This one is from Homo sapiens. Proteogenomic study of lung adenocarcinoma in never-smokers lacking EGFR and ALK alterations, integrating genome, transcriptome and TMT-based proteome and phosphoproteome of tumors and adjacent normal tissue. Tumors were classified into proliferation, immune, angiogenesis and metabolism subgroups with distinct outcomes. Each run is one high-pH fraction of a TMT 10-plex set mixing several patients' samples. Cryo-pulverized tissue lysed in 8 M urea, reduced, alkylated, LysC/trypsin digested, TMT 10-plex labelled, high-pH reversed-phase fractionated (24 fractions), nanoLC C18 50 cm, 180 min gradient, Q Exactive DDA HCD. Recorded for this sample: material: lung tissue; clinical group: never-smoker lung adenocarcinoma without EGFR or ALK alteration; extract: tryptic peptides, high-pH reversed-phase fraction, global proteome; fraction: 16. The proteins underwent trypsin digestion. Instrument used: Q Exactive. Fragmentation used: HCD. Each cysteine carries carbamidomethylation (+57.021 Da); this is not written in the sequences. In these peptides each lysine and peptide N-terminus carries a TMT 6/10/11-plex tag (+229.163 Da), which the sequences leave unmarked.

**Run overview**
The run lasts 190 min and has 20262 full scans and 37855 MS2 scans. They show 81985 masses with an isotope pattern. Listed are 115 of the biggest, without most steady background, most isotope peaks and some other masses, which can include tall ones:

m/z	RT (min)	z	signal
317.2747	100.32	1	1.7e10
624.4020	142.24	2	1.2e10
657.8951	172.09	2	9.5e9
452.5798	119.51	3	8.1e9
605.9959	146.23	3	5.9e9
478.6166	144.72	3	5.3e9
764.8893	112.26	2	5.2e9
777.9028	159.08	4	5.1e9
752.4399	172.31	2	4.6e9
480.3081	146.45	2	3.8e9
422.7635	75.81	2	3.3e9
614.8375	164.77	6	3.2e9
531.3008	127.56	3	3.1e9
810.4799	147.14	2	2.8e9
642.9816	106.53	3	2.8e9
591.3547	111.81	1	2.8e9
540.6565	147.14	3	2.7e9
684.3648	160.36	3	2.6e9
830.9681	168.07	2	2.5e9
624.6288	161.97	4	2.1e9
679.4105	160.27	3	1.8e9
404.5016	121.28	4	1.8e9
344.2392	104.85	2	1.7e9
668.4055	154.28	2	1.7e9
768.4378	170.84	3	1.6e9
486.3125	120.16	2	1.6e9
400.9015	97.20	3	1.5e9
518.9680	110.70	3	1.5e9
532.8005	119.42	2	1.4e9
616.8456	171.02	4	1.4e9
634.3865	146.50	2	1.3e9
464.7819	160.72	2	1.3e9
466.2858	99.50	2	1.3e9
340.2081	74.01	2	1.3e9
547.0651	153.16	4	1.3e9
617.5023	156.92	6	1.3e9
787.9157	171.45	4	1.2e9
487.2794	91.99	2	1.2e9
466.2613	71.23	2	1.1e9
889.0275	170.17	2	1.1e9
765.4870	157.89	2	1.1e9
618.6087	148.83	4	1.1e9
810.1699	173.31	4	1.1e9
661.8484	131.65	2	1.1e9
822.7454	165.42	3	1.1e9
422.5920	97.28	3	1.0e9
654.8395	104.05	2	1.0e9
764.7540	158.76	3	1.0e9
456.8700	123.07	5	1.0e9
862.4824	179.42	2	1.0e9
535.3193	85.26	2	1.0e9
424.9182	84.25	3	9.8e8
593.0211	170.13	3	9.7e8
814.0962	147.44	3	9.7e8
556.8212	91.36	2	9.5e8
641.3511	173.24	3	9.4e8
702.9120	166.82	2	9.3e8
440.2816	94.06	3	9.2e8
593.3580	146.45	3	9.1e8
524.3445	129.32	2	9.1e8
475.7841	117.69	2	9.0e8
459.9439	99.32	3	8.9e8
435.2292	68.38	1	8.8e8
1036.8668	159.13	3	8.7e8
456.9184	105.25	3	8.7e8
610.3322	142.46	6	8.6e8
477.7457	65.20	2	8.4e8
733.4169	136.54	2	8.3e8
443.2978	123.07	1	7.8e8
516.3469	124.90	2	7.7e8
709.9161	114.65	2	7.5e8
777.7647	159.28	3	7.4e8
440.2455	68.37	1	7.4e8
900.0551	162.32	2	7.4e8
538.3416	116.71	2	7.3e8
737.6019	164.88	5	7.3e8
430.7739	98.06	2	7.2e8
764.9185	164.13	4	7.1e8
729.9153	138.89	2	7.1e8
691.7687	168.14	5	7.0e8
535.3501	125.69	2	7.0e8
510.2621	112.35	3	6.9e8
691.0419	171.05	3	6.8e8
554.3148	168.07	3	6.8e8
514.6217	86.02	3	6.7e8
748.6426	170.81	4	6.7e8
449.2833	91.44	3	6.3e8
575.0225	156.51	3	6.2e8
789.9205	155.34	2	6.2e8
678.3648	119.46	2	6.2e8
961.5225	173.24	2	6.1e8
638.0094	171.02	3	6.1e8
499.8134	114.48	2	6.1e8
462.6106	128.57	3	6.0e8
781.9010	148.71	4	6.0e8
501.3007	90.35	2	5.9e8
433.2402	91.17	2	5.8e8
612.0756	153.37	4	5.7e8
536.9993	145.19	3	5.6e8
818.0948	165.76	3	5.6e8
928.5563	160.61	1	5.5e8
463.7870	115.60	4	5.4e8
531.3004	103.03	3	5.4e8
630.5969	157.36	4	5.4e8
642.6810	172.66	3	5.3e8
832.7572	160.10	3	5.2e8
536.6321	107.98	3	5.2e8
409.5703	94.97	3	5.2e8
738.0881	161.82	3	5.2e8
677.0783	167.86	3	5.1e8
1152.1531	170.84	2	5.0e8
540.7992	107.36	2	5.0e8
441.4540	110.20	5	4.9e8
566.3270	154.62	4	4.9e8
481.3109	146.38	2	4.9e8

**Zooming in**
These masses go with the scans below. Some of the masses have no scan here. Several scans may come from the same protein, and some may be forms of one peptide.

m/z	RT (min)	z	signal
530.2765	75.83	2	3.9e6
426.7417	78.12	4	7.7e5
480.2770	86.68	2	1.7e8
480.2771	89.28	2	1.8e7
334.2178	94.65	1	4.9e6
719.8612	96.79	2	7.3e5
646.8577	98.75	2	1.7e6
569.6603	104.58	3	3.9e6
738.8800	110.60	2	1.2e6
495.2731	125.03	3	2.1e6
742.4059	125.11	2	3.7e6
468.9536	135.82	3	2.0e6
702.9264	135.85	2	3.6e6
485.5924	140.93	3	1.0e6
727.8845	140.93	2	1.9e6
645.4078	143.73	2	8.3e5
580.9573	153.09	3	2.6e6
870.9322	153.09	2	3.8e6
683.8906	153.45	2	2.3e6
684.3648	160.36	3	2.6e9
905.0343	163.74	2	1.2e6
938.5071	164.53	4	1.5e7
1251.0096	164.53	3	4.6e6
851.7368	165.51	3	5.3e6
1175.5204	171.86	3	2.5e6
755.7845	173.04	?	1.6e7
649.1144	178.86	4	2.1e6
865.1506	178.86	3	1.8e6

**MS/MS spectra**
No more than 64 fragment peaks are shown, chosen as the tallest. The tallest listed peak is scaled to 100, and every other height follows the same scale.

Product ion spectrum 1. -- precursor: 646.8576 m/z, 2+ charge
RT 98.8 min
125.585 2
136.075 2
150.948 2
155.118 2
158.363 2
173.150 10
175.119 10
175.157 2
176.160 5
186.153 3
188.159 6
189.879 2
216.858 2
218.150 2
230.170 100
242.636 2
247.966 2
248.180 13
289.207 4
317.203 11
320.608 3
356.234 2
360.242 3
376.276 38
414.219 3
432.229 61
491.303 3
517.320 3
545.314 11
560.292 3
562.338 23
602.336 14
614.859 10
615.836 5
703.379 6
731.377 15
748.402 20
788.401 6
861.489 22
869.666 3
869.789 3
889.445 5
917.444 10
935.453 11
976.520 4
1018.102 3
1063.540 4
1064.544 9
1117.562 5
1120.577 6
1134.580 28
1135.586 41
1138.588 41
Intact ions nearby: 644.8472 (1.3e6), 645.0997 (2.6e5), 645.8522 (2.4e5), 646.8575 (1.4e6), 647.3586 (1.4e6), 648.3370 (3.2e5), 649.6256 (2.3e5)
Likeliest peptide: SDLGEGEK
Confidence: 0.99
Source protein: Plastin-1 (PLS1, Q14651)
Fragment matches:
m/z 376.28: y1
m/z 562.34: y3
m/z 748.40: y5
m/z 861.49: y6
m/z 976.52: y7
m/z 317.20: b1
m/z 432.23: b2
m/z 545.31: b3
m/z 602.34: b4
m/z 731.38: b5
m/z 788.40: b6
m/z 917.44: b7
m/z 414.22: b2-H2O
m/z 289.21: a1
m/z 517.32: a3
m/z 703.38: a5
m/z 889.45: a7
m/z 230.17: intact tag

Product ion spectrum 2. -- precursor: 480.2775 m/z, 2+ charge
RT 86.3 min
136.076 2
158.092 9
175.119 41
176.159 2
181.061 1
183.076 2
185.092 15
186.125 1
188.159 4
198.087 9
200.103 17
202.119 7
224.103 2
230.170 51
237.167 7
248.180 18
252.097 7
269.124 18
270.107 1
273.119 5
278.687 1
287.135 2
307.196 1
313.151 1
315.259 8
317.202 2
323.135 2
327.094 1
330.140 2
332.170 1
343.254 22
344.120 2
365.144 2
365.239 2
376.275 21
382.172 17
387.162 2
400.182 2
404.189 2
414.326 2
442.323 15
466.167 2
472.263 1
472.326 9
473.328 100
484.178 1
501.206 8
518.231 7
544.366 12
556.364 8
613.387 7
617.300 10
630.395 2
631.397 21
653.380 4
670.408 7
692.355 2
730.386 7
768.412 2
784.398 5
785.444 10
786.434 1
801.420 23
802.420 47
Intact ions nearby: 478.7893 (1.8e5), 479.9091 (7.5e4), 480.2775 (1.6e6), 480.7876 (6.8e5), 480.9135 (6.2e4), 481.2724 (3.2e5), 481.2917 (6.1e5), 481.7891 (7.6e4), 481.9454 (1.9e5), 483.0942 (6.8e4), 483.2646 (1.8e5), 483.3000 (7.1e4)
Likeliest peptide: LVNGGDR
Confidence: 0.99
Source protein: Scavenger receptor cysteine-rich domain-containing protein DMBT1 (DMBT1, Q9UGM3)
Fragment matches:
m/z 175.12: y1
m/z 404.19: y4
m/z 518.23: y5
m/z 617.30: y6
m/z 343.25: b1
m/z 442.32: b2
m/z 556.36: b3
m/z 613.39: b4
m/z 670.41: b5
m/z 158.09: y1-NH3
m/z 273.12: y2-NH3
m/z 330.14: y3-NH3
m/z 387.16: y4-NH3
m/z 501.21: y5-NH3
m/z 653.38: b5-NH3
m/z 768.41: b6-NH3
m/z 315.26: a1
m/z 414.33: a2
m/z 344.12: int NGGD
m/z 230.17: intact tag

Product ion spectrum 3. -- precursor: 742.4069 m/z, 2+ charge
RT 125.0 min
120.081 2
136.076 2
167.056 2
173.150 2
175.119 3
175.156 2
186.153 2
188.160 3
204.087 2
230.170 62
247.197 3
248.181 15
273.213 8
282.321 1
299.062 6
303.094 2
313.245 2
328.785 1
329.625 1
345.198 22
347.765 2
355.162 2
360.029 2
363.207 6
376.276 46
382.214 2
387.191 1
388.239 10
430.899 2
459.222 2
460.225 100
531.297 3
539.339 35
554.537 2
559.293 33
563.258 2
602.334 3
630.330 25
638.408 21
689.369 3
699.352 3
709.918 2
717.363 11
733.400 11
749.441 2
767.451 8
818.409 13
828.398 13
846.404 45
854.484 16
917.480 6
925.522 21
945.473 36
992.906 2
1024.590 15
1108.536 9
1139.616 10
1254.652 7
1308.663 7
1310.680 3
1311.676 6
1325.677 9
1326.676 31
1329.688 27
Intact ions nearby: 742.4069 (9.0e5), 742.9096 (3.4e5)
Likeliest peptide: DDVASEVYK
Confidence: 0.99
Source protein: GPI-anchor transamidase component PIGS (PIGS, Q96S52)
Fragment matches:
m/z 376.28: y1
m/z 539.34: y2
m/z 638.41: y3
m/z 767.45: y4
m/z 854.48: y5
m/z 925.52: y6
m/z 1024.59: y7
m/z 1139.62: y8
m/z 345.20: b1
m/z 460.23: b2
m/z 559.29: b3
m/z 630.33: b4
m/z 717.36: b5
m/z 846.40: b6
m/z 945.47: b7
m/z 1108.54: b8
m/z 749.44: y4-H2O
m/z 699.35: b5-H2O
m/z 828.40: b6-H2O
m/z 531.30: a3
m/z 602.33: a4
m/z 689.37: a5
m/z 818.41: a6
m/z 917.48: a7
m/z 733.40: precursor-H2O²⁺
m/z 387.19: int VASE
m/z 136.08: imm(Y)
m/z 230.17: intact tag

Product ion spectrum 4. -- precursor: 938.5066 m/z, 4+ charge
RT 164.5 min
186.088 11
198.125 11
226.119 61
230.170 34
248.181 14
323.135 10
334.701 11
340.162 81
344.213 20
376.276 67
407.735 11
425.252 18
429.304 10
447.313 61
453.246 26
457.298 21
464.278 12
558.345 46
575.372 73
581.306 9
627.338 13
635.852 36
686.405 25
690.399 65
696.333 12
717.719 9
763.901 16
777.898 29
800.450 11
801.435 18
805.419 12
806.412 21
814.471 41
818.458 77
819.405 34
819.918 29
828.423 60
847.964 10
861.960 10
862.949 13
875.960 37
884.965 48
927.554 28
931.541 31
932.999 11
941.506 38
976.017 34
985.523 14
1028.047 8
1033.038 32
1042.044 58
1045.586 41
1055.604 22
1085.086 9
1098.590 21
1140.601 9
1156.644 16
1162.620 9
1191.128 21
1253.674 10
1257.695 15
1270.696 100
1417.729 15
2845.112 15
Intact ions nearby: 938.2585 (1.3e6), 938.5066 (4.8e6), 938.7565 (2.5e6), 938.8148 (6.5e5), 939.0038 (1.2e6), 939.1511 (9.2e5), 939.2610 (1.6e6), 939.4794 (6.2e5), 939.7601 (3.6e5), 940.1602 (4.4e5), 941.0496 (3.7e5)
Likeliest peptide: NLTQQLQTTCHTLLSNIQGVPQNIQDQAK selected as M+1
Confidence: 0.99
Source protein: Perilipin-2 (PLIN2, Q99541)
Fragment matches:
m/z 376.28: y1
m/z 447.31: y2
m/z 575.37: y3
m/z 690.40: y4
m/z 818.46: y5
m/z 931.54: y6
m/z 1045.59: y7
m/z 1270.70: y9
m/z 635.85: y9²⁺
m/z 344.21: b1
m/z 457.30: b2
m/z 558.35: b3
m/z 686.41: b4
m/z 927.55: b6
m/z 1055.60: b7
m/z 1156.64: b8
m/z 1257.70: b9
m/z 1417.73: b10
m/z 777.90: b11²⁺
m/z 828.42: b12²⁺
m/z 884.97: b13²⁺
m/z 941.51: b14²⁺
m/z 1042.04: b16²⁺
m/z 1098.59: b17²⁺
m/z 1162.62: b18²⁺
m/z 1191.13: b19²⁺
m/z 800.45: y5-H2O
m/z 801.44: y5-NH3
m/z 1253.67: y9-NH3
m/z 627.34: y9-NH3²⁺
m/z 875.96: b13-H2O²⁺
m/z 933.00: b14-NH3²⁺
m/z 976.02: b15-H2O²⁺
m/z 1033.04: b16-H2O²⁺
m/z 429.30: a2
m/z 186.09: int QG
m/z 198.13: int PQ-CO
m/z 226.12: int PQ
m/z 340.16: int PQN
m/z 453.25: int PQNI
m/z 581.31: int PQNIQ
m/z 696.33: int PQNIQD
m/z 230.17: intact tag

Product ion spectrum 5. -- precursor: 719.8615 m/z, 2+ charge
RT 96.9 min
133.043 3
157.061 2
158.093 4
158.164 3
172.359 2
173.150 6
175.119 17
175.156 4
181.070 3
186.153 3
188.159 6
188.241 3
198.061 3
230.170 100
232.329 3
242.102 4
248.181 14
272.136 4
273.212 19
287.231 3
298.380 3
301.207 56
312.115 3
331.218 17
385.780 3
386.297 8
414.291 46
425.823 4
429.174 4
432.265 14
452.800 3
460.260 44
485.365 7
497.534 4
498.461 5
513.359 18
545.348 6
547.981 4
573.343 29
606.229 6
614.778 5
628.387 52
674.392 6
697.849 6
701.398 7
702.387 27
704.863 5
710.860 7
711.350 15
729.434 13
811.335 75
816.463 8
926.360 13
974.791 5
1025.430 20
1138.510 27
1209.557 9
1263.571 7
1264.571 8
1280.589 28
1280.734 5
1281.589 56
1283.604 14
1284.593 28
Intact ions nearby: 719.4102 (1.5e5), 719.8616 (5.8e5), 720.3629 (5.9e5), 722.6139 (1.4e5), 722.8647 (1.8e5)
Likeliest peptide: ALVDTSCSSNR
Confidence: 0.99
Source protein: Sickle tail protein homolog (KIAA1217, Q5T5P2)
Fragment matches:
m/z 175.12: y1
m/z 811.34: y7
m/z 926.36: y8
m/z 1025.43: y9
m/z 1138.51: y10
m/z 301.21: b1
m/z 414.29: b2
m/z 513.36: b3
m/z 628.39: b4
m/z 729.43: b5
m/z 816.46: b6
m/z 158.09: y1-NH3
m/z 272.14: y2-NH3
m/z 606.23: y5-NH3
m/z 273.21: a1
m/z 386.30: a2
m/z 485.37: a3
m/z 710.86: precursor-H2O²⁺
m/z 711.35: precursor-NH3²⁺
m/z 133.04: imm(C(cam))
m/z 230.17: intact tag

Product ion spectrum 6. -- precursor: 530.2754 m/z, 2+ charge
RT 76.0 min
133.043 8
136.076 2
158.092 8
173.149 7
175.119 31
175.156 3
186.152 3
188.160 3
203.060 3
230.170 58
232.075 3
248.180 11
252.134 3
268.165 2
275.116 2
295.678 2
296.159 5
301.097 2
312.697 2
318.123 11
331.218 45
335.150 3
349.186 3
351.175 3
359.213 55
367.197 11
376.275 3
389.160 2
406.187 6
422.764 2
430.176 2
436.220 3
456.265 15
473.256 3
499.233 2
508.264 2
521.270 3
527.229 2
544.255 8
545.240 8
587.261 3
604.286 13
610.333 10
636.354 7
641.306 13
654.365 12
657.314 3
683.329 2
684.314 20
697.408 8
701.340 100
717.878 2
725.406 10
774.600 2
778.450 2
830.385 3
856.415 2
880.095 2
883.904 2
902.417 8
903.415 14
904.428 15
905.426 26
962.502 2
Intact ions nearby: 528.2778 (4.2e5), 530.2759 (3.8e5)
Likeliest peptide: EPPTACR
Confidence: 0.95
Source protein: Tumor necrosis factor receptor superfamily member 5 (CD40, P25942)
Fragment matches:
m/z 175.12: y1
m/z 335.15: y2
m/z 406.19: y3
m/z 604.29: y5
m/z 701.34: y6
m/z 351.18: y6²⁺
m/z 359.21: b1
m/z 456.27: b2
m/z 654.37: b4
m/z 725.41: b5
m/z 158.09: y1-NH3
m/z 318.12: y2-NH3
m/z 389.16: y3-NH3
m/z 587.26: y5-NH3
m/z 683.33: y6-H2O
m/z 684.31: y6-NH3
m/z 636.35: b4-H2O
m/z 331.22: a1
m/z 697.41: a5
m/z 521.27: precursor-H2O²⁺
m/z 232.08: int AC
m/z 296.16: int PPT
m/z 367.20: int PPTA
m/z 430.18: int PTAC
m/z 527.23: int PPTAC
m/z 133.04: imm(C(cam))
m/z 230.17: intact tag

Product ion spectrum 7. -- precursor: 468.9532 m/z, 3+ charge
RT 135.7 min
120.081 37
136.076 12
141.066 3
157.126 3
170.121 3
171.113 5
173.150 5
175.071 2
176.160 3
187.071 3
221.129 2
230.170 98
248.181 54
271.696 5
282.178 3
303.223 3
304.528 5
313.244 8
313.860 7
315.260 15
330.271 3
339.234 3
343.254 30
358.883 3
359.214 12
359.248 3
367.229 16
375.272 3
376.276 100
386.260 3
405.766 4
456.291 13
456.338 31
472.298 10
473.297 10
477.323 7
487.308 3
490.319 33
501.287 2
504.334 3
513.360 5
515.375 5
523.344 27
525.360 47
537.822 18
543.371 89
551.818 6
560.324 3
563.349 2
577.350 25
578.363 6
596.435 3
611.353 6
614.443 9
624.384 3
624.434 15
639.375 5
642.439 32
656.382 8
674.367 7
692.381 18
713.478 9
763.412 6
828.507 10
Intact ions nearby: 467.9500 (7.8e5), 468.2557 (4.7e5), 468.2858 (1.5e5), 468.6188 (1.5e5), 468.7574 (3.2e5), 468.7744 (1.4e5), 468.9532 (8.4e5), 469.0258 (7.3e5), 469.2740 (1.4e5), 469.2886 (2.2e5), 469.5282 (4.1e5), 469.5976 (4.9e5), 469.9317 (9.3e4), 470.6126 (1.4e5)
Likeliest peptide: ILSVADSNK
Confidence: 0.99
Source protein: Plastin-1 (PLS1, Q14651)
Fragment matches:
m/z 376.28: y1
m/z 490.32: y2
m/z 577.35: y3
m/z 692.38: y4
m/z 763.41: y5
m/z 343.25: b1
m/z 456.34: b2
m/z 543.37: b3
m/z 642.44: b4
m/z 713.48: b5
m/z 828.51: b6
m/z 359.25: y1-NH3
m/z 473.30: y2-NH3
m/z 560.32: y3-NH3
m/z 674.37: y4-H2O
m/z 525.36: b3-H2O
m/z 624.43: b4-H2O
m/z 315.26: a1
m/z 515.38: a3
m/z 614.44: a4
m/z 171.11: int VA
m/z 187.07: int AD
m/z 230.17: intact tag

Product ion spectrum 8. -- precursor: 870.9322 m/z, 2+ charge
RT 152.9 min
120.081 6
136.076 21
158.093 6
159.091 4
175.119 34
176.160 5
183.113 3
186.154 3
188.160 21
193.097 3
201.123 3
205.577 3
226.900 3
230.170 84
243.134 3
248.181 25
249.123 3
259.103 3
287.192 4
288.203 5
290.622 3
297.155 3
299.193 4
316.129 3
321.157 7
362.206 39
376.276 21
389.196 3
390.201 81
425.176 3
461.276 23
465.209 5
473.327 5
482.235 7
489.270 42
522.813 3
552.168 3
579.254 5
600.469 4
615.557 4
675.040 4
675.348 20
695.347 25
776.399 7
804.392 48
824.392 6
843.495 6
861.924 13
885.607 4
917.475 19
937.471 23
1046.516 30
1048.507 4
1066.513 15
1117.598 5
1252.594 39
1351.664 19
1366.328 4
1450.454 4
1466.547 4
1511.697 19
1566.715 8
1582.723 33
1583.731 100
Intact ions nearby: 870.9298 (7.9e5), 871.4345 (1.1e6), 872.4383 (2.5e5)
Likeliest peptide: CVWEIEVNSGYR
Confidence: 0.99
Source protein: Scavenger receptor cysteine-rich domain-containing protein DMBT1 (DMBT1, Q9UGM3)
Fragment matches:
m/z 175.12: y1
m/z 482.24: y4
m/z 695.35: y6
m/z 824.39: y7
m/z 937.47: y8
m/z 1066.51: y9
m/z 1252.59: y10
m/z 1351.66: y11
m/z 390.20: b1
m/z 489.27: b2
m/z 675.35: b3
m/z 804.39: b4
m/z 917.48: b5
m/z 1046.52: b6
m/z 158.09: y1-NH3
m/z 321.16: y2-NH3
m/z 465.21: y4-NH3
m/z 579.25: y5-NH3
m/z 1048.51: y9-H2O
m/z 362.21: a1
m/z 461.28: a2
m/z 776.40: a4
m/z 861.92: precursor-H2O²⁺
m/z 243.13: int EI
m/z 259.10: int NSG
m/z 316.13: int WE
m/z 136.08: imm(Y)
m/z 159.09: imm(W)
m/z 230.17: intact tag

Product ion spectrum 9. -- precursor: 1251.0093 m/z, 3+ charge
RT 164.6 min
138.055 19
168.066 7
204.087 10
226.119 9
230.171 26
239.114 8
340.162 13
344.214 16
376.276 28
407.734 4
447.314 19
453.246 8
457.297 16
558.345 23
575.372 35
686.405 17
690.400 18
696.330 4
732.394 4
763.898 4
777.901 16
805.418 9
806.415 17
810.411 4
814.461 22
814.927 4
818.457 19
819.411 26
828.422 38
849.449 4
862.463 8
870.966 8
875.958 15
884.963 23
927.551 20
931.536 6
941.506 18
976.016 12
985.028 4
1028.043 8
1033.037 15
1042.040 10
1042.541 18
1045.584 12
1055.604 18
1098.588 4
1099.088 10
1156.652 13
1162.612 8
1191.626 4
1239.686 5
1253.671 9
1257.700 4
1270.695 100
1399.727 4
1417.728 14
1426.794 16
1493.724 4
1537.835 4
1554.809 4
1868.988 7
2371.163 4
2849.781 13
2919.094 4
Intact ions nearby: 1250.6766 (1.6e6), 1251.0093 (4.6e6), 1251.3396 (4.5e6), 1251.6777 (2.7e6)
Likeliest peptide: NLTQQLQTTCHTLLSNIQGVPQNIQDQAK selected as M+1
Confidence: 0.99
Source protein: Perilipin-2 (PLIN2, Q99541)
Fragment matches:
m/z 376.28: y1
m/z 447.31: y2
m/z 575.37: y3
m/z 690.40: y4
m/z 818.46: y5
m/z 931.54: y6
m/z 1045.58: y7
m/z 1270.70: y9
m/z 1426.79: y11
m/z 1868.99: y15
m/z 344.21: b1
m/z 457.30: b2
m/z 558.35: b3
m/z 686.41: b4
m/z 814.46: b5
m/z 927.55: b6
m/z 1055.60: b7
m/z 1156.65: b8
m/z 1257.70: b9
m/z 1417.73: b10
m/z 777.90: b11²⁺
m/z 828.42: b12²⁺
m/z 884.96: b13²⁺
m/z 941.51: b14²⁺
m/z 985.03: b15²⁺
m/z 1042.04: b16²⁺
m/z 1098.59: b17²⁺
m/z 1162.61: b18²⁺
m/z 1253.67: y9-NH3
m/z 1239.69: b9-H2O
m/z 1399.73: b10-H2O
m/z 819.41: b12-H2O²⁺
m/z 875.96: b13-H2O²⁺
m/z 976.02: b15-H2O²⁺
m/z 1033.04: b16-H2O²⁺
m/z 226.12: int PQ
m/z 239.11: int HT
m/z 340.16: int PQN
m/z 453.25: int PQNI
m/z 696.33: int PQNIQD
m/z 230.17: intact tag
m/z 1042.54: b16²⁺+i
m/z 1099.09: b17²⁺+i

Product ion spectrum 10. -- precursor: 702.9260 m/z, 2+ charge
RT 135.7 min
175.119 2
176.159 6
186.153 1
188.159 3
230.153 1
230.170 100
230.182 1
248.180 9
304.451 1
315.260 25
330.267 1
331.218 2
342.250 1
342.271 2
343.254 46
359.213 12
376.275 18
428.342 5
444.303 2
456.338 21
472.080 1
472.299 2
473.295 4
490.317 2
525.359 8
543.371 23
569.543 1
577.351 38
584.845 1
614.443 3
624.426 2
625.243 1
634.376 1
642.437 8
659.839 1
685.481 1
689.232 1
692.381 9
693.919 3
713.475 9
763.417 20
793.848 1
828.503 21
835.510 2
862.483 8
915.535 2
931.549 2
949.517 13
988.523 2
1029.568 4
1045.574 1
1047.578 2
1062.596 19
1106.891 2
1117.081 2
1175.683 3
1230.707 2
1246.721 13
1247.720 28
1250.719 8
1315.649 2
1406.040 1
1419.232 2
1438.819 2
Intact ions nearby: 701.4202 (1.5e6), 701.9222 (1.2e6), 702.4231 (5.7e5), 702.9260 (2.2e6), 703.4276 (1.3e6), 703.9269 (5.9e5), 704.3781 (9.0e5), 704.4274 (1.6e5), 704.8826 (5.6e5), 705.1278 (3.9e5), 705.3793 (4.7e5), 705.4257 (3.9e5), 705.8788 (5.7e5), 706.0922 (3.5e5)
Same neutral mass as scan 7, at another charge and at about the same time. Recurring here: scan 7's b4, b5, b6, y1, y2, y3, y4 and y5.
Likeliest peptide: ILSVADSNK
Confidence: 0.99
Source protein: Plastin-1 (PLS1, Q14651)
Fragment matches:
m/z 376.28: y1
m/z 490.32: y2
m/z 577.35: y3
m/z 692.38: y4
m/z 763.42: y5
m/z 862.48: y6
m/z 949.52: y7
m/z 1062.60: y8
m/z 343.25: b1
m/z 456.34: b2
m/z 543.37: b3
m/z 642.44: b4
m/z 713.48: b5
m/z 828.50: b6
m/z 915.54: b7
m/z 1029.57: b8
m/z 473.30: y2-NH3
m/z 1045.57: y8-NH3
m/z 525.36: b3-H2O
m/z 624.43: b4-H2O
m/z 315.26: a1
m/z 428.34: a2
m/z 614.44: a4
m/z 685.48: a5
m/z 693.92: precursor-H2O²⁺
m/z 230.17: intact tag

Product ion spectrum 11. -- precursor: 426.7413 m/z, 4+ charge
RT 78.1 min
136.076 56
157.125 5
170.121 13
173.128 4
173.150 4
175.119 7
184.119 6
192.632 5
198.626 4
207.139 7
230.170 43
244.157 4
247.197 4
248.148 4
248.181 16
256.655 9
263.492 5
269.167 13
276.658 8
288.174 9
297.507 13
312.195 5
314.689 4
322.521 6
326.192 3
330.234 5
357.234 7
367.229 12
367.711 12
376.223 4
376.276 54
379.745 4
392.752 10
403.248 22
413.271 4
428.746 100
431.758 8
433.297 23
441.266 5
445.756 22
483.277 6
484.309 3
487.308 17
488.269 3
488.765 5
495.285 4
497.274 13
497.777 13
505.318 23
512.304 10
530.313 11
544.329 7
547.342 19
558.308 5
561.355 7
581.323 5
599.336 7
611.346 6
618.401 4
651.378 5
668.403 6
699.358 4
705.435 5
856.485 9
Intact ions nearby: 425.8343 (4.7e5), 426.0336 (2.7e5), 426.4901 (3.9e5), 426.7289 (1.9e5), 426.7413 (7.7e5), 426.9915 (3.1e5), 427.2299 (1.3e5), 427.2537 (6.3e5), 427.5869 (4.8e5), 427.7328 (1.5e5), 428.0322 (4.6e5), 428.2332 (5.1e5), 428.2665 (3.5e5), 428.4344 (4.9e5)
Likeliest peptide: RQNLDHYNGK selected as M+1
Confidence: 0.99
Source protein: Sickle tail protein homolog (KIAA1217, Q5T5P2)
Fragment matches:
m/z 376.28: y1
m/z 433.30: y2
m/z 547.34: y3
m/z 314.69: b3²⁺
m/z 856.49: b5
m/z 428.75: b5²⁺
m/z 497.27: b6²⁺
m/z 530.31: y3-NH3
m/z 611.35: b3-NH3
m/z 488.27: b6-H2O²⁺
m/z 488.77: b6-NH3²⁺
m/z 136.08: imm(Y)
m/z 230.17: intact tag
m/z 497.78: b6²⁺+i

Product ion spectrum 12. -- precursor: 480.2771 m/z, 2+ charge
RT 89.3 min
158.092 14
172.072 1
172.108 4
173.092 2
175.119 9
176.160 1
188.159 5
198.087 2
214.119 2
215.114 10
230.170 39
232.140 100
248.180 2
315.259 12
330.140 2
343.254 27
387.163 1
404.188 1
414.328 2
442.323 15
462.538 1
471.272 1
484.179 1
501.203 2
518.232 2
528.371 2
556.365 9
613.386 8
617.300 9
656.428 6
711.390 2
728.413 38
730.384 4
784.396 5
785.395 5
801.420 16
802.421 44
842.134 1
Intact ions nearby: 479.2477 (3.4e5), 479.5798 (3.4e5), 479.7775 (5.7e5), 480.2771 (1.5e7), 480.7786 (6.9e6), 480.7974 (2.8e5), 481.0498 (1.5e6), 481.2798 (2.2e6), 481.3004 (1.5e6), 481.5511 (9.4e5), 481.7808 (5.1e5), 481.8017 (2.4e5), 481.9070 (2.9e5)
Likeliest peptide: LVNGDGR
Confidence: 0.99
Source protein: Scavenger receptor cysteine-rich domain-containing protein DMBT1 (DMBT1, Q9UGM3)
Fragment matches:
m/z 175.12: y1
m/z 232.14: y2
m/z 404.19: y4
m/z 518.23: y5
m/z 617.30: y6
m/z 343.25: b1
m/z 442.32: b2
m/z 556.37: b3
m/z 613.39: b4
m/z 728.41: b5
m/z 158.09: y1-NH3
m/z 215.11: y2-NH3
m/z 330.14: y3-NH3
m/z 387.16: y4-NH3
m/z 501.20: y5-NH3
m/z 711.39: b5-NH3
m/z 315.26: a1
m/z 414.33: a2
m/z 528.37: a3
m/z 471.27: precursor-H2O²⁺
m/z 172.07: int NG
m/z 214.12: int VN
m/z 230.17: intact tag

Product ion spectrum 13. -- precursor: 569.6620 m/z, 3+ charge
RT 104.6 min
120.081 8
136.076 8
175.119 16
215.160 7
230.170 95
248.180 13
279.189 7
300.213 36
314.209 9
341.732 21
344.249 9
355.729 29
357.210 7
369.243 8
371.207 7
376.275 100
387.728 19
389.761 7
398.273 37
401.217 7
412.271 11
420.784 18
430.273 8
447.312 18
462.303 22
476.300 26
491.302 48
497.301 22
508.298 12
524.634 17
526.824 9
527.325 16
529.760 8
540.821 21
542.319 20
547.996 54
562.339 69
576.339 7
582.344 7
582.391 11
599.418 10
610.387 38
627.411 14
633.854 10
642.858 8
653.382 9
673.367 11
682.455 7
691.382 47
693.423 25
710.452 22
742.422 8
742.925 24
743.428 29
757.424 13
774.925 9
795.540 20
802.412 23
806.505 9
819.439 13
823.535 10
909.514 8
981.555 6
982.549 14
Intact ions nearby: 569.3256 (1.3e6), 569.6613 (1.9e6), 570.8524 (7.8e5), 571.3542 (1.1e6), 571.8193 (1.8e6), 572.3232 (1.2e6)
Likeliest peptide: RAGLM[+15.9949]LQEADK selected as M+1
Confidence: 0.99
Source protein: Plastin-1 (PLS1, Q14651)
Fragment matches:
m/z 376.28: y1
m/z 491.30: y2
m/z 562.34: y3
m/z 691.38: y4
m/z 819.44: y5
m/z 627.41: b4
m/z 314.21: b4²⁺
m/z 387.73: b5²⁺
m/z 508.30: b7²⁺
m/z 673.37: y4-H2O
m/z 802.41: y5-NH3
m/z 401.22: y5-H2O²⁺
m/z 497.30: b3-NH3
m/z 610.39: b4-NH3
m/z 710.45: b5-CH4SO
m/z 757.42: b5-NH3
m/z 823.54: b6-CH4SO
m/z 599.42: a4
m/z 548.00: precursor-CH4SO³⁺
m/z 230.17: intact tag

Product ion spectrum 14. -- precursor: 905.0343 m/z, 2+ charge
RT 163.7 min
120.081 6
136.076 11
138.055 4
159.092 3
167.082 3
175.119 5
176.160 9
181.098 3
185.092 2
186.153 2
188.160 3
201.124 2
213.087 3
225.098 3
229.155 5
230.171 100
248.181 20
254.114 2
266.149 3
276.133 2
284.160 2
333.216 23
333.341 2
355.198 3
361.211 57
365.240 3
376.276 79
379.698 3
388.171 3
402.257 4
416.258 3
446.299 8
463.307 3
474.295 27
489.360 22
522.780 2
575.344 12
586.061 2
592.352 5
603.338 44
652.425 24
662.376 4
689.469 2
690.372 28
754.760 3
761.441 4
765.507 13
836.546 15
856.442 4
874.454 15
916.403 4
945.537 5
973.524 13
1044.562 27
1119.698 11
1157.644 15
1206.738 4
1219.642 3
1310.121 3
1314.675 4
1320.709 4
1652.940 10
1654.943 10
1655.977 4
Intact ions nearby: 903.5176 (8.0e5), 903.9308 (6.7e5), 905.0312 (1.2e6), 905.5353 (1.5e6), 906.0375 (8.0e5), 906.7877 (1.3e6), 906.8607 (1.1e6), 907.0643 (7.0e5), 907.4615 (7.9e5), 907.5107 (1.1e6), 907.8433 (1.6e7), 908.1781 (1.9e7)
Likeliest peptide: MLESPSVAIYIK
Confidence: 0.99
Source protein: Sickle tail protein homolog (KIAA1217, Q5T5P2)
Fragment matches:
m/z 376.28: y1
m/z 489.36: y2
m/z 652.43: y3
m/z 765.51: y4
m/z 836.55: y5
m/z 1119.70: y8
m/z 1206.74: y9
m/z 361.21: b1
m/z 474.30: b2
m/z 603.34: b3
m/z 690.37: b4
m/z 874.45: b6
m/z 973.52: b7
m/z 1044.56: b8
m/z 1157.64: b9
m/z 1320.71: b10
m/z 856.44: b6-H2O
m/z 333.22: a1
m/z 446.30: a2
m/z 575.34: a3
m/z 662.38: a4
m/z 167.08: int SP-H2O
m/z 185.09: int SP
m/z 266.15: int PSV-H2O
m/z 284.16: int PSV
m/z 355.20: int PSVA
m/z 136.08: imm(Y)
m/z 230.17: intact tag

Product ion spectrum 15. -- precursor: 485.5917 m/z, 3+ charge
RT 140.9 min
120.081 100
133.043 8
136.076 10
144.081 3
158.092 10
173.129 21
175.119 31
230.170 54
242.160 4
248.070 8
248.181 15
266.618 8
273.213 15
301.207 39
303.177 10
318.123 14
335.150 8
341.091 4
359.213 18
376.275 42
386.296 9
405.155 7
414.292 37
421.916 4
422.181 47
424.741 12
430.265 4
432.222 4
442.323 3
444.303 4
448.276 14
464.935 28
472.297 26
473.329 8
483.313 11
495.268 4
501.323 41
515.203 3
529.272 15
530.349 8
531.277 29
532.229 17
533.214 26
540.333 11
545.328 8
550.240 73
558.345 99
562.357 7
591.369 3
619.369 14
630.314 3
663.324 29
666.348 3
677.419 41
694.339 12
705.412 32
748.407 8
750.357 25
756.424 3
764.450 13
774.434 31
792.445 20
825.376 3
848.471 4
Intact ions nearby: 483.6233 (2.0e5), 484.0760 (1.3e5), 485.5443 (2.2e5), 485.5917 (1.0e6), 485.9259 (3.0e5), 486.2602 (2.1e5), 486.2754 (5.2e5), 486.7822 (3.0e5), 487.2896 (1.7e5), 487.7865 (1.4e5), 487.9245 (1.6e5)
Likeliest peptide: ALSGFSLQSCR
Confidence: 0.99
Source protein: Coagulation factor XI (F11, P03951)
Fragment matches:
m/z 175.12: y1
m/z 335.15: y2
m/z 422.18: y3
m/z 550.24: y4
m/z 663.32: y5
m/z 750.36: y6
m/z 301.21: b1
m/z 414.29: b2
m/z 501.32: b3
m/z 558.35: b4
m/z 705.41: b5
m/z 792.45: b6
m/z 158.09: y1-NH3
m/z 318.12: y2-NH3
m/z 405.16: y3-NH3
m/z 532.23: y4-H2O
m/z 533.21: y4-NH3
m/z 266.62: y4-H2O²⁺
m/z 483.31: b3-H2O
m/z 540.33: b4-H2O
m/z 774.43: b6-H2O
m/z 273.21: a1
m/z 386.30: a2
m/z 473.33: a3
m/z 530.35: a4
m/z 677.42: a5
m/z 764.45: a6
m/z 248.07: int SC
m/z 120.08: imm(F)
m/z 133.04: imm(C(cam))
m/z 230.17: intact tag

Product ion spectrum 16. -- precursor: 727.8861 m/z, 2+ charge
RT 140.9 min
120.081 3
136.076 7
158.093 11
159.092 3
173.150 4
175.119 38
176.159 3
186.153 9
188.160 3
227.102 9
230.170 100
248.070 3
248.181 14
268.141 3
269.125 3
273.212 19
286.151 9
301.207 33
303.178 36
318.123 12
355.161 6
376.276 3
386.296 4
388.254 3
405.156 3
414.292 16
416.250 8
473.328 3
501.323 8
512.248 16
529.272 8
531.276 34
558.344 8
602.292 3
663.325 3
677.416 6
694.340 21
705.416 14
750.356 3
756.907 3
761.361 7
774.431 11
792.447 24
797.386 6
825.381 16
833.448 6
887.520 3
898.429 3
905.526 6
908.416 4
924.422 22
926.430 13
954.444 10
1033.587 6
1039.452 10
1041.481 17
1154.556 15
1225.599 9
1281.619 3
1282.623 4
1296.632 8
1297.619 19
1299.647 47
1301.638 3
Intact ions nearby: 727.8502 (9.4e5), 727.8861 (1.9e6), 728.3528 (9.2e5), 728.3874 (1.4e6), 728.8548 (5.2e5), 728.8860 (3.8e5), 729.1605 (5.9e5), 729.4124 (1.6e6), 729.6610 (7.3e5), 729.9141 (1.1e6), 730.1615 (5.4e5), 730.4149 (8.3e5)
The same neutral mass as scan 15, at another charge and at about the same time. Recurring here: scan 15's b2, b3, b4, b5, b6, y1, y5 and y6.
Likeliest peptide: ALSGFSLQSCR
Confidence: 0.99
Source protein: Coagulation factor XI (F11, P03951)
Fragment matches:
m/z 175.12: y1
m/z 663.33: y5
m/z 750.36: y6
m/z 954.44: y8
m/z 1041.48: y9
m/z 1154.56: y10
m/z 301.21: b1
m/z 414.29: b2
m/z 501.32: b3
m/z 558.34: b4
m/z 705.42: b5
m/z 792.45: b6
m/z 905.53: b7
m/z 1033.59: b8
m/z 158.09: y1-NH3
m/z 318.12: y2-NH3
m/z 405.16: y3-NH3
m/z 774.43: b6-H2O
m/z 887.52: b7-H2O
m/z 273.21: a1
m/z 386.30: a2
m/z 473.33: a3
m/z 677.42: a5
m/z 120.08: imm(F)
m/z 230.17: intact tag

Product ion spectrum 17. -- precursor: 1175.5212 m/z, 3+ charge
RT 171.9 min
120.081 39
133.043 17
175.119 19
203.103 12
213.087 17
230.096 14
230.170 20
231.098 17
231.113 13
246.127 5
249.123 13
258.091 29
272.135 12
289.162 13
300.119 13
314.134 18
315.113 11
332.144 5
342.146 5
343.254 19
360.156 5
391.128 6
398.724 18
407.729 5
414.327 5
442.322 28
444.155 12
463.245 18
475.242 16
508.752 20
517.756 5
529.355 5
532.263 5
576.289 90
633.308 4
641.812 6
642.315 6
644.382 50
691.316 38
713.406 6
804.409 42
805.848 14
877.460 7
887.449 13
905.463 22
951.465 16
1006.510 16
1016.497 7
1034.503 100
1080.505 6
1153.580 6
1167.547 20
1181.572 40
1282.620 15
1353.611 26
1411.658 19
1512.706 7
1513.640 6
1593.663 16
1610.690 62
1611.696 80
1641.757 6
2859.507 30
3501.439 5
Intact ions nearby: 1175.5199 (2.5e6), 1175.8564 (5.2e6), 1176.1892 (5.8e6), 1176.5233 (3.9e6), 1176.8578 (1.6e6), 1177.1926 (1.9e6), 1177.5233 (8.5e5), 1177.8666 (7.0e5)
Likeliest peptide: LVSDCTEFTETECLPCGESEFLDTWNR
Confidence: 0.99
Source protein: Tumor necrosis factor receptor superfamily member 5 (CD40, P25942)
Fragment matches:
m/z 175.12: y1
m/z 289.16: y2
m/z 475.24: y3
m/z 576.29: y4
m/z 691.32: y5
m/z 951.47: y7
m/z 1080.51: y8
m/z 1167.55: y9
m/z 1353.61: y11
m/z 1513.64: y12
m/z 1610.69: y13
m/z 805.85: y13²⁺
m/z 343.25: b1
m/z 442.32: b2
m/z 529.36: b3
m/z 644.38: b4
m/z 804.41: b5
m/z 905.46: b6
m/z 1034.50: b7
m/z 1181.57: b8
m/z 1282.62: b9
m/z 1411.66: b10
m/z 1512.71: b11
m/z 1641.76: b12
m/z 272.14: y2-NH3
m/z 1593.66: y13-NH3
m/z 887.45: b6-H2O
m/z 1016.50: b7-H2O
m/z 414.33: a2
m/z 877.46: a6
m/z 1006.51: a7
m/z 1153.58: a8
m/z 203.10: int TE-CO
m/z 213.09: int TE-H2O
m/z 230.10: int PC-CO
m/z 231.10: int TE
m/z 231.11: int FT-H2O
m/z 249.12: int FT
m/z 258.09: int PC
m/z 314.13: int TET-H2O
m/z 315.11: int PCG
m/z 332.14: int TET
m/z 391.13: int CTE
m/z 444.16: int PCGE
m/z 120.08: imm(F)
m/z 133.04: imm(C(cam))
m/z 230.17: intact tag
m/z 1611.70: y13+i

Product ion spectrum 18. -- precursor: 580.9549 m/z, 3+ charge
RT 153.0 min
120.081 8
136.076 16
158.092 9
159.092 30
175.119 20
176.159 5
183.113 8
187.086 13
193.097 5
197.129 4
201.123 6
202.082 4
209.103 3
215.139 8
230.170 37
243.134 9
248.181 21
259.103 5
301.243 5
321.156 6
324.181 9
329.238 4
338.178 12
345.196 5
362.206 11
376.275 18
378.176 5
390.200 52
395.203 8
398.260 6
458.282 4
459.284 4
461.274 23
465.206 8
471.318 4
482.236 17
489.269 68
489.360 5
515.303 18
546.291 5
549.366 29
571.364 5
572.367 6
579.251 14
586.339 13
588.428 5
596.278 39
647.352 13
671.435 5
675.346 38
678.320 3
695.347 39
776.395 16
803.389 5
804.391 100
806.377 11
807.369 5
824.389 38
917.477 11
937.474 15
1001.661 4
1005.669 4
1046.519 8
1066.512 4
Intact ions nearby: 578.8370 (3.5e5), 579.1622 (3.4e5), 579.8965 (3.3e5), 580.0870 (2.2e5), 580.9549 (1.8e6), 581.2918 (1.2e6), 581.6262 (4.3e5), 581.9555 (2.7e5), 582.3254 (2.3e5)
Same neutral mass as scan 8, in a different charge state and at about the same time. Shared peaks include scan 8's b5, b6, y1, y4, y6, y7, y8 and y9.
Likeliest peptide: CVWEIEVNSGYR
Confidence: 0.99
Source protein: Scavenger receptor cysteine-rich domain-containing protein DMBT1 (DMBT1, Q9UGM3)
Fragment matches:
m/z 175.12: y1
m/z 338.18: y2
m/z 395.20: y3
m/z 482.24: y4
m/z 596.28: y5
m/z 695.35: y6
m/z 824.39: y7
m/z 937.47: y8
m/z 1066.51: y9
m/z 390.20: b1
m/z 489.27: b2
m/z 675.35: b3
m/z 804.39: b4
m/z 917.48: b5
m/z 1046.52: b6
m/z 158.09: y1-NH3
m/z 321.16: y2-NH3
m/z 378.18: y3-NH3
m/z 465.21: y4-NH3
m/z 579.25: y5-NH3
m/z 678.32: y6-NH3
m/z 806.38: y7-H2O
m/z 807.37: y7-NH3
m/z 362.21: a1
m/z 461.27: a2
m/z 647.35: a3
m/z 776.40: a4
m/z 202.08: int NS
m/z 215.14: int EI-CO
m/z 243.13: int EI
m/z 259.10: int NSG
m/z 136.08: imm(Y)
m/z 159.09: imm(W)
m/z 230.17: intact tag

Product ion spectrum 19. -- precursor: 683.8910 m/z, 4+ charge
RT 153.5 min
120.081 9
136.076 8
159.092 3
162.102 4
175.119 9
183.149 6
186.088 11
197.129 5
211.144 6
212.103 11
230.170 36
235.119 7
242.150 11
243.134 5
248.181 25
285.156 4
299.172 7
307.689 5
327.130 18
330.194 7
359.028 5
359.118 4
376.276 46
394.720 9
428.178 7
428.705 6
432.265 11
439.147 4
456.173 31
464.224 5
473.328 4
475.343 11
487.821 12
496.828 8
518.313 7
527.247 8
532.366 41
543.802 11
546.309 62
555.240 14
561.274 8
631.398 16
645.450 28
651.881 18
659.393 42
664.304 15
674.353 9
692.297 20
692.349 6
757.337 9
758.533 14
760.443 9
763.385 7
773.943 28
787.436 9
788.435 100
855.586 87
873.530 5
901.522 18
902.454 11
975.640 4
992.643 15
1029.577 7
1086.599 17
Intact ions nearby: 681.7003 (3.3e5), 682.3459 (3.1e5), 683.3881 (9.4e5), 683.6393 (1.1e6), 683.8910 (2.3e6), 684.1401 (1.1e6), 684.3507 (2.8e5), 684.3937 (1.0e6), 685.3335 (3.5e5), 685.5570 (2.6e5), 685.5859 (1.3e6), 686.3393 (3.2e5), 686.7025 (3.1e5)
Likeliest peptide: TTNIELQGVPNDEVHPLLGVK selected as M+1
Confidence: 0.99
Source protein: Retinoblastoma-binding protein 5 (RBBP5, Q15291)
Fragment matches:
m/z 376.28: y1
m/z 475.34: y2
m/z 532.37: y3
m/z 645.45: y4
m/z 758.53: y5
m/z 855.59: y6
m/z 992.64: y7
m/z 496.83: y7²⁺
m/z 773.94: y12²⁺
m/z 432.27: b2
m/z 546.31: b3
m/z 659.39: b4
m/z 788.44: b5
m/z 901.52: b6
m/z 1029.58: b7
m/z 1086.60: b8
m/z 518.31: a3
m/z 631.40: a4
m/z 760.44: a5
m/z 873.53: a6
m/z 183.15: int PL-CO
m/z 186.09: int QG
m/z 197.13: int VP
m/z 211.14: int PL
m/z 212.10: int PN
m/z 235.12: int HP
m/z 242.15: int LQ
m/z 243.13: int IE
m/z 285.16: int QGV
m/z 299.17: int LQG
m/z 327.13: int PND
m/z 359.12: int NDE
m/z 456.17: int PNDE
m/z 555.24: int PNDEV
m/z 692.30: int PNDEVH
m/z 230.17: intact tag

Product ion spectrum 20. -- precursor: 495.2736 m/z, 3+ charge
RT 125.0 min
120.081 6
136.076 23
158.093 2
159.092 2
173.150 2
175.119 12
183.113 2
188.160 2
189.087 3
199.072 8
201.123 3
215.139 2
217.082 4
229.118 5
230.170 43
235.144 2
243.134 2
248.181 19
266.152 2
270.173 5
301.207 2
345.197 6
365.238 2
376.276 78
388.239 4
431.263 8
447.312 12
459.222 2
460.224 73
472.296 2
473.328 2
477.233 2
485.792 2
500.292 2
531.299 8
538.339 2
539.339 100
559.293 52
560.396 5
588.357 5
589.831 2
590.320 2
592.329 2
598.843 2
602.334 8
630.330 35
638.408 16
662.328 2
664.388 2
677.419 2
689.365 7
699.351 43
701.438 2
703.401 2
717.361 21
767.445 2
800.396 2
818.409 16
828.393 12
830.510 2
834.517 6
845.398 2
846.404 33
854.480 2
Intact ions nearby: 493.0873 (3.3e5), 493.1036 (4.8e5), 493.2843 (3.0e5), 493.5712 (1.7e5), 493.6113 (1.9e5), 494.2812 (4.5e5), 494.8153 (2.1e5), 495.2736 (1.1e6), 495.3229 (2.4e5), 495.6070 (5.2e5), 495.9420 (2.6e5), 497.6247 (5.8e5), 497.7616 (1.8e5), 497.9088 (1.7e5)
The same neutral mass as scan 3, in a different charge state and at about the same time. Recurring here: that scan's b4, b5, b6, y1, y2, y3, y4 and y5.
Likeliest peptide: DDVASEVYK
Confidence: 0.99
Source protein: GPI-anchor transamidase component PIGS (PIGS, Q96S52)
Fragment matches:
m/z 376.28: y1
m/z 539.34: y2
m/z 270.17: y2²⁺
m/z 638.41: y3
m/z 767.45: y4
m/z 854.48: y5
m/z 345.20: b1
m/z 460.22: b2
m/z 559.29: b3
m/z 630.33: b4
m/z 717.36: b5
m/z 846.40: b6
m/z 699.35: b5-H2O
m/z 828.39: b6-H2O
m/z 531.30: a3
m/z 602.33: a4
m/z 689.37: a5
m/z 818.41: a6
m/z 189.09: int SE-CO
m/z 199.07: int SE-H2O
m/z 201.12: int EV-CO
m/z 217.08: int SE
m/z 229.12: int EV
m/z 136.08: imm(Y)
m/z 230.17: intact tag

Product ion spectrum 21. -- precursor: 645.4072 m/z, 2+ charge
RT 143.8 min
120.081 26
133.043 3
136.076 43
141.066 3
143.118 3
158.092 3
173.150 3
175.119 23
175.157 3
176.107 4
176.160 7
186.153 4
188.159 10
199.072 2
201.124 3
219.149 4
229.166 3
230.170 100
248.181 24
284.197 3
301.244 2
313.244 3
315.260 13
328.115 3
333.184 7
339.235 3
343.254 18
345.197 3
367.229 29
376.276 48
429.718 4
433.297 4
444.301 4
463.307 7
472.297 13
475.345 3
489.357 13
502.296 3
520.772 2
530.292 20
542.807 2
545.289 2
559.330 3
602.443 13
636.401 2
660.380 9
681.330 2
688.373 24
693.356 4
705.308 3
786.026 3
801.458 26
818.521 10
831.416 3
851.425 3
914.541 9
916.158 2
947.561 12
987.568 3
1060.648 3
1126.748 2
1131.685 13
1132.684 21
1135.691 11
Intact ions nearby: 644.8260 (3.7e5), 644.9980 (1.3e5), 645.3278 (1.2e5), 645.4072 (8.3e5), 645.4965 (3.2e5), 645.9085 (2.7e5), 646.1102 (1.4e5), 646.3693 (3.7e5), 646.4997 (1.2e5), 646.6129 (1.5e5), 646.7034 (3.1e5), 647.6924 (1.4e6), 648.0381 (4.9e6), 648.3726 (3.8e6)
Likeliest peptide: LESELIK
Confidence: 0.95
Source protein: Prolyl 3-hydroxylase 2 (P3H2, Q8IVL5)
Fragment matches:
m/z 376.28: y1
m/z 489.36: y2
m/z 602.44: y3
m/z 818.52: y5
m/z 947.56: y6
m/z 343.25: b1
m/z 472.30: b2
m/z 559.33: b3
m/z 688.37: b4
m/z 801.46: b5
m/z 914.54: b6
m/z 315.26: a1
m/z 444.30: a2
m/z 660.38: a4
m/z 636.40: precursor-H2O²⁺
m/z 230.17: intact tag

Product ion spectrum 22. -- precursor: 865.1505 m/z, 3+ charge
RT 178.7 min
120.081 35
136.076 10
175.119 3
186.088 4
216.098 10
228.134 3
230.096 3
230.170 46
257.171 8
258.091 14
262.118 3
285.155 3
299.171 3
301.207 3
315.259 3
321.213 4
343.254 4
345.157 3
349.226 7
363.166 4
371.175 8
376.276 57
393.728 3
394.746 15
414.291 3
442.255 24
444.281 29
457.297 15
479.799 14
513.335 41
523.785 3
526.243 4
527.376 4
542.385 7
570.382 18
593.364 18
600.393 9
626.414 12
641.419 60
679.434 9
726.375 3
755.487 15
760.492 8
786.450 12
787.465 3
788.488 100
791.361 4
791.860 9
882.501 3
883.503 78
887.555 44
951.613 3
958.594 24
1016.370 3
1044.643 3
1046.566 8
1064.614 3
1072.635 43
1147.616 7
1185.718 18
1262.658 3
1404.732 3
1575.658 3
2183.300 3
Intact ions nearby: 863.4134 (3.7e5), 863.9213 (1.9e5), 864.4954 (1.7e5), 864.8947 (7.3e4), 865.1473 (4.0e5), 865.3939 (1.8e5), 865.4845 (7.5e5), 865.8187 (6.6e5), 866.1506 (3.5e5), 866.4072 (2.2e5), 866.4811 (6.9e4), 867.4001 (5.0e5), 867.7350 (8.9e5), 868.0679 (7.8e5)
Likeliest peptide: LNLAFVANLFNTYPCLHK
Confidence: 0.99
Source protein: Plastin-1 (PLS1, Q14651)
Fragment matches:
m/z 376.28: y1
m/z 513.34: y2
m/z 257.17: y2²⁺
m/z 626.41: y3
m/z 786.45: y4
m/z 393.73: y4²⁺
m/z 883.50: y5
m/z 442.26: y5²⁺
m/z 1046.57: y6
m/z 523.79: y6²⁺
m/z 1147.62: y7
m/z 343.25: b1
m/z 457.30: b2
m/z 570.38: b3
m/z 641.42: b4
m/z 788.49: b5
m/z 887.56: b6
m/z 958.59: b7
m/z 1072.64: b8
m/z 1185.72: b9
m/z 315.26: a1
m/z 542.39: a3
m/z 760.49: a5
m/z 1044.64: a8
m/z 186.09: int AN
m/z 216.10: int NT
m/z 228.13: int NL
m/z 230.10: int PC-CO
m/z 258.09: int PC
m/z 262.12: int FN
m/z 285.16: int VAN
m/z 299.17: int NLA
m/z 345.16: int FNT-H2O
m/z 363.17: int FNT
m/z 371.18: int PCL
m/z 120.08: imm(F)
m/z 136.08: imm(Y)
m/z 230.17: intact tag

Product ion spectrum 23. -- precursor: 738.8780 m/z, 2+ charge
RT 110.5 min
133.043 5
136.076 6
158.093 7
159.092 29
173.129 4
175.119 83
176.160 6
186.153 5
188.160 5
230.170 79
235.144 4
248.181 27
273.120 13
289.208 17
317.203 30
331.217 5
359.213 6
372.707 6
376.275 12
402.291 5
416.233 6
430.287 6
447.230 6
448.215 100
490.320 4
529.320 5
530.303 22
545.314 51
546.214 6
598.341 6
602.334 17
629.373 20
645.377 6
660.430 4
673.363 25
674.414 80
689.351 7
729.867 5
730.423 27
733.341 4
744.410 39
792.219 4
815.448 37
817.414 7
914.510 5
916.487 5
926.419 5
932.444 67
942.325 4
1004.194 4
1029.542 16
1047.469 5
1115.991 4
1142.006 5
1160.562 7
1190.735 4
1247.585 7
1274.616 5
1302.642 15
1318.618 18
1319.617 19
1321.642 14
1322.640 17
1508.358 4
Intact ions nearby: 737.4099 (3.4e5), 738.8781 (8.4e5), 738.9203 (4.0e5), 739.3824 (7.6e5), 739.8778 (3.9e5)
Likeliest peptide: SLDGAAAVDSADR
Confidence: 0.99
Source protein: Protein 4.1 (EPB41, P11171)
Fragment matches:
m/z 175.12: y1
m/z 448.22: y4
m/z 733.34: y7
m/z 932.44: y10
m/z 1047.47: y11
m/z 1160.56: y12
m/z 317.20: b1
m/z 430.29: b2
m/z 545.31: b3
m/z 602.33: b4
m/z 744.41: b6
m/z 815.45: b7
m/z 914.51: b8
m/z 1029.54: b9
m/z 1302.64: b12
m/z 158.09: y1-NH3
m/z 273.12: y2-NH3
m/z 546.21: y5-NH3
m/z 289.21: a1
m/z 402.29: a2
m/z 729.87: precursor-H2O²⁺
m/z 230.17: intact tag

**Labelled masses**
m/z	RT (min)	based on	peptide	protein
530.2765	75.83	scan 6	EPPTACR	CD40
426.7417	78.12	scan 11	RQNLDHYNGK selected as M+1	KIAA1217
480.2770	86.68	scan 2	LVNGGDR	DMBT1
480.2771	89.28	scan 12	LVNGDGR	DMBT1
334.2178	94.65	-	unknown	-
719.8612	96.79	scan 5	ALVDTSCSSNR	KIAA1217
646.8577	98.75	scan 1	SDLGEGEK	PLS1
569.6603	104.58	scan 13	RAGLM[+15.9949]LQEADK selected as M+1	PLS1
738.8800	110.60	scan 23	SLDGAAAVDSADR	EPB41
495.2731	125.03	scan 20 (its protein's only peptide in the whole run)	DDVASEVYK	PIGS (rests on one peptide)
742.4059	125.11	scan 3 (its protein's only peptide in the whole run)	DDVASEVYK	PIGS (rests on one peptide)
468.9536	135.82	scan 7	ILSVADSNK	PLS1
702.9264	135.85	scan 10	ILSVADSNK	PLS1
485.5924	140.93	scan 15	ALSGFSLQSCR	F11
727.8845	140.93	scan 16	ALSGFSLQSCR	F11
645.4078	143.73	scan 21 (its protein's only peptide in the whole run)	LESELIK	P3H2 (rests on one peptide)
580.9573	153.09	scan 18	CVWEIEVNSGYR	DMBT1
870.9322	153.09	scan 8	CVWEIEVNSGYR	DMBT1
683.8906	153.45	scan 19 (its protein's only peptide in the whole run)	TTNIELQGVPNDEVHPLLGVK selected as M+1	RBBP5 (rests on one peptide)
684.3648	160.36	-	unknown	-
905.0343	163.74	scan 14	MLESPSVAIYIK	KIAA1217
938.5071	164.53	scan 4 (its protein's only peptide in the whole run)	NLTQQLQTTCHTLLSNIQGVPQNIQDQAK selected as M+1	PLIN2 (rests on one peptide)
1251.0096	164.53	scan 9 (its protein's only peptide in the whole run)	NLTQQLQTTCHTLLSNIQGVPQNIQDQAK selected as M+1	PLIN2 (rests on one peptide)
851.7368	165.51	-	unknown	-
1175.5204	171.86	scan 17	LVSDCTEFTETECLPCGESEFLDTWNR	CD40
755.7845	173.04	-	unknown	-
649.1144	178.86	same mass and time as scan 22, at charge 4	LNLAFVANLFNTYPCLHK	PLS1
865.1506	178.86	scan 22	LNLAFVANLFNTYPCLHK	PLS1

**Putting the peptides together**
- Scans 1, 7, 10, 13 and 22: 4 peptides of Plastin-1 (PLS1, Q14651). These scans cover residues 59-67, 334-344, 363-380 and 509-516 of its 629 residues.
- Scans 2, 8, 12 and 18: 3 peptides of Scavenger receptor cysteine-rich domain-containing protein DMBT1 (DMBT1, Q9UGM3). These scans cover residues 104-110, 236-242 and 1792-1803 of its 2413 residues.
- Scans 5, 11 and 14: 3 peptides of Sickle tail protein homolog (KIAA1217, Q5T5P2). These scans cover residues 226-237, 976-985 and 1687-1697 of its 1943 residues.
- Scans 6 and 17: 2 peptides of Tumor necrosis factor receptor superfamily member 5 (CD40, P25942). These scans cover residues 21-27 and 47-73 of its 277 residues.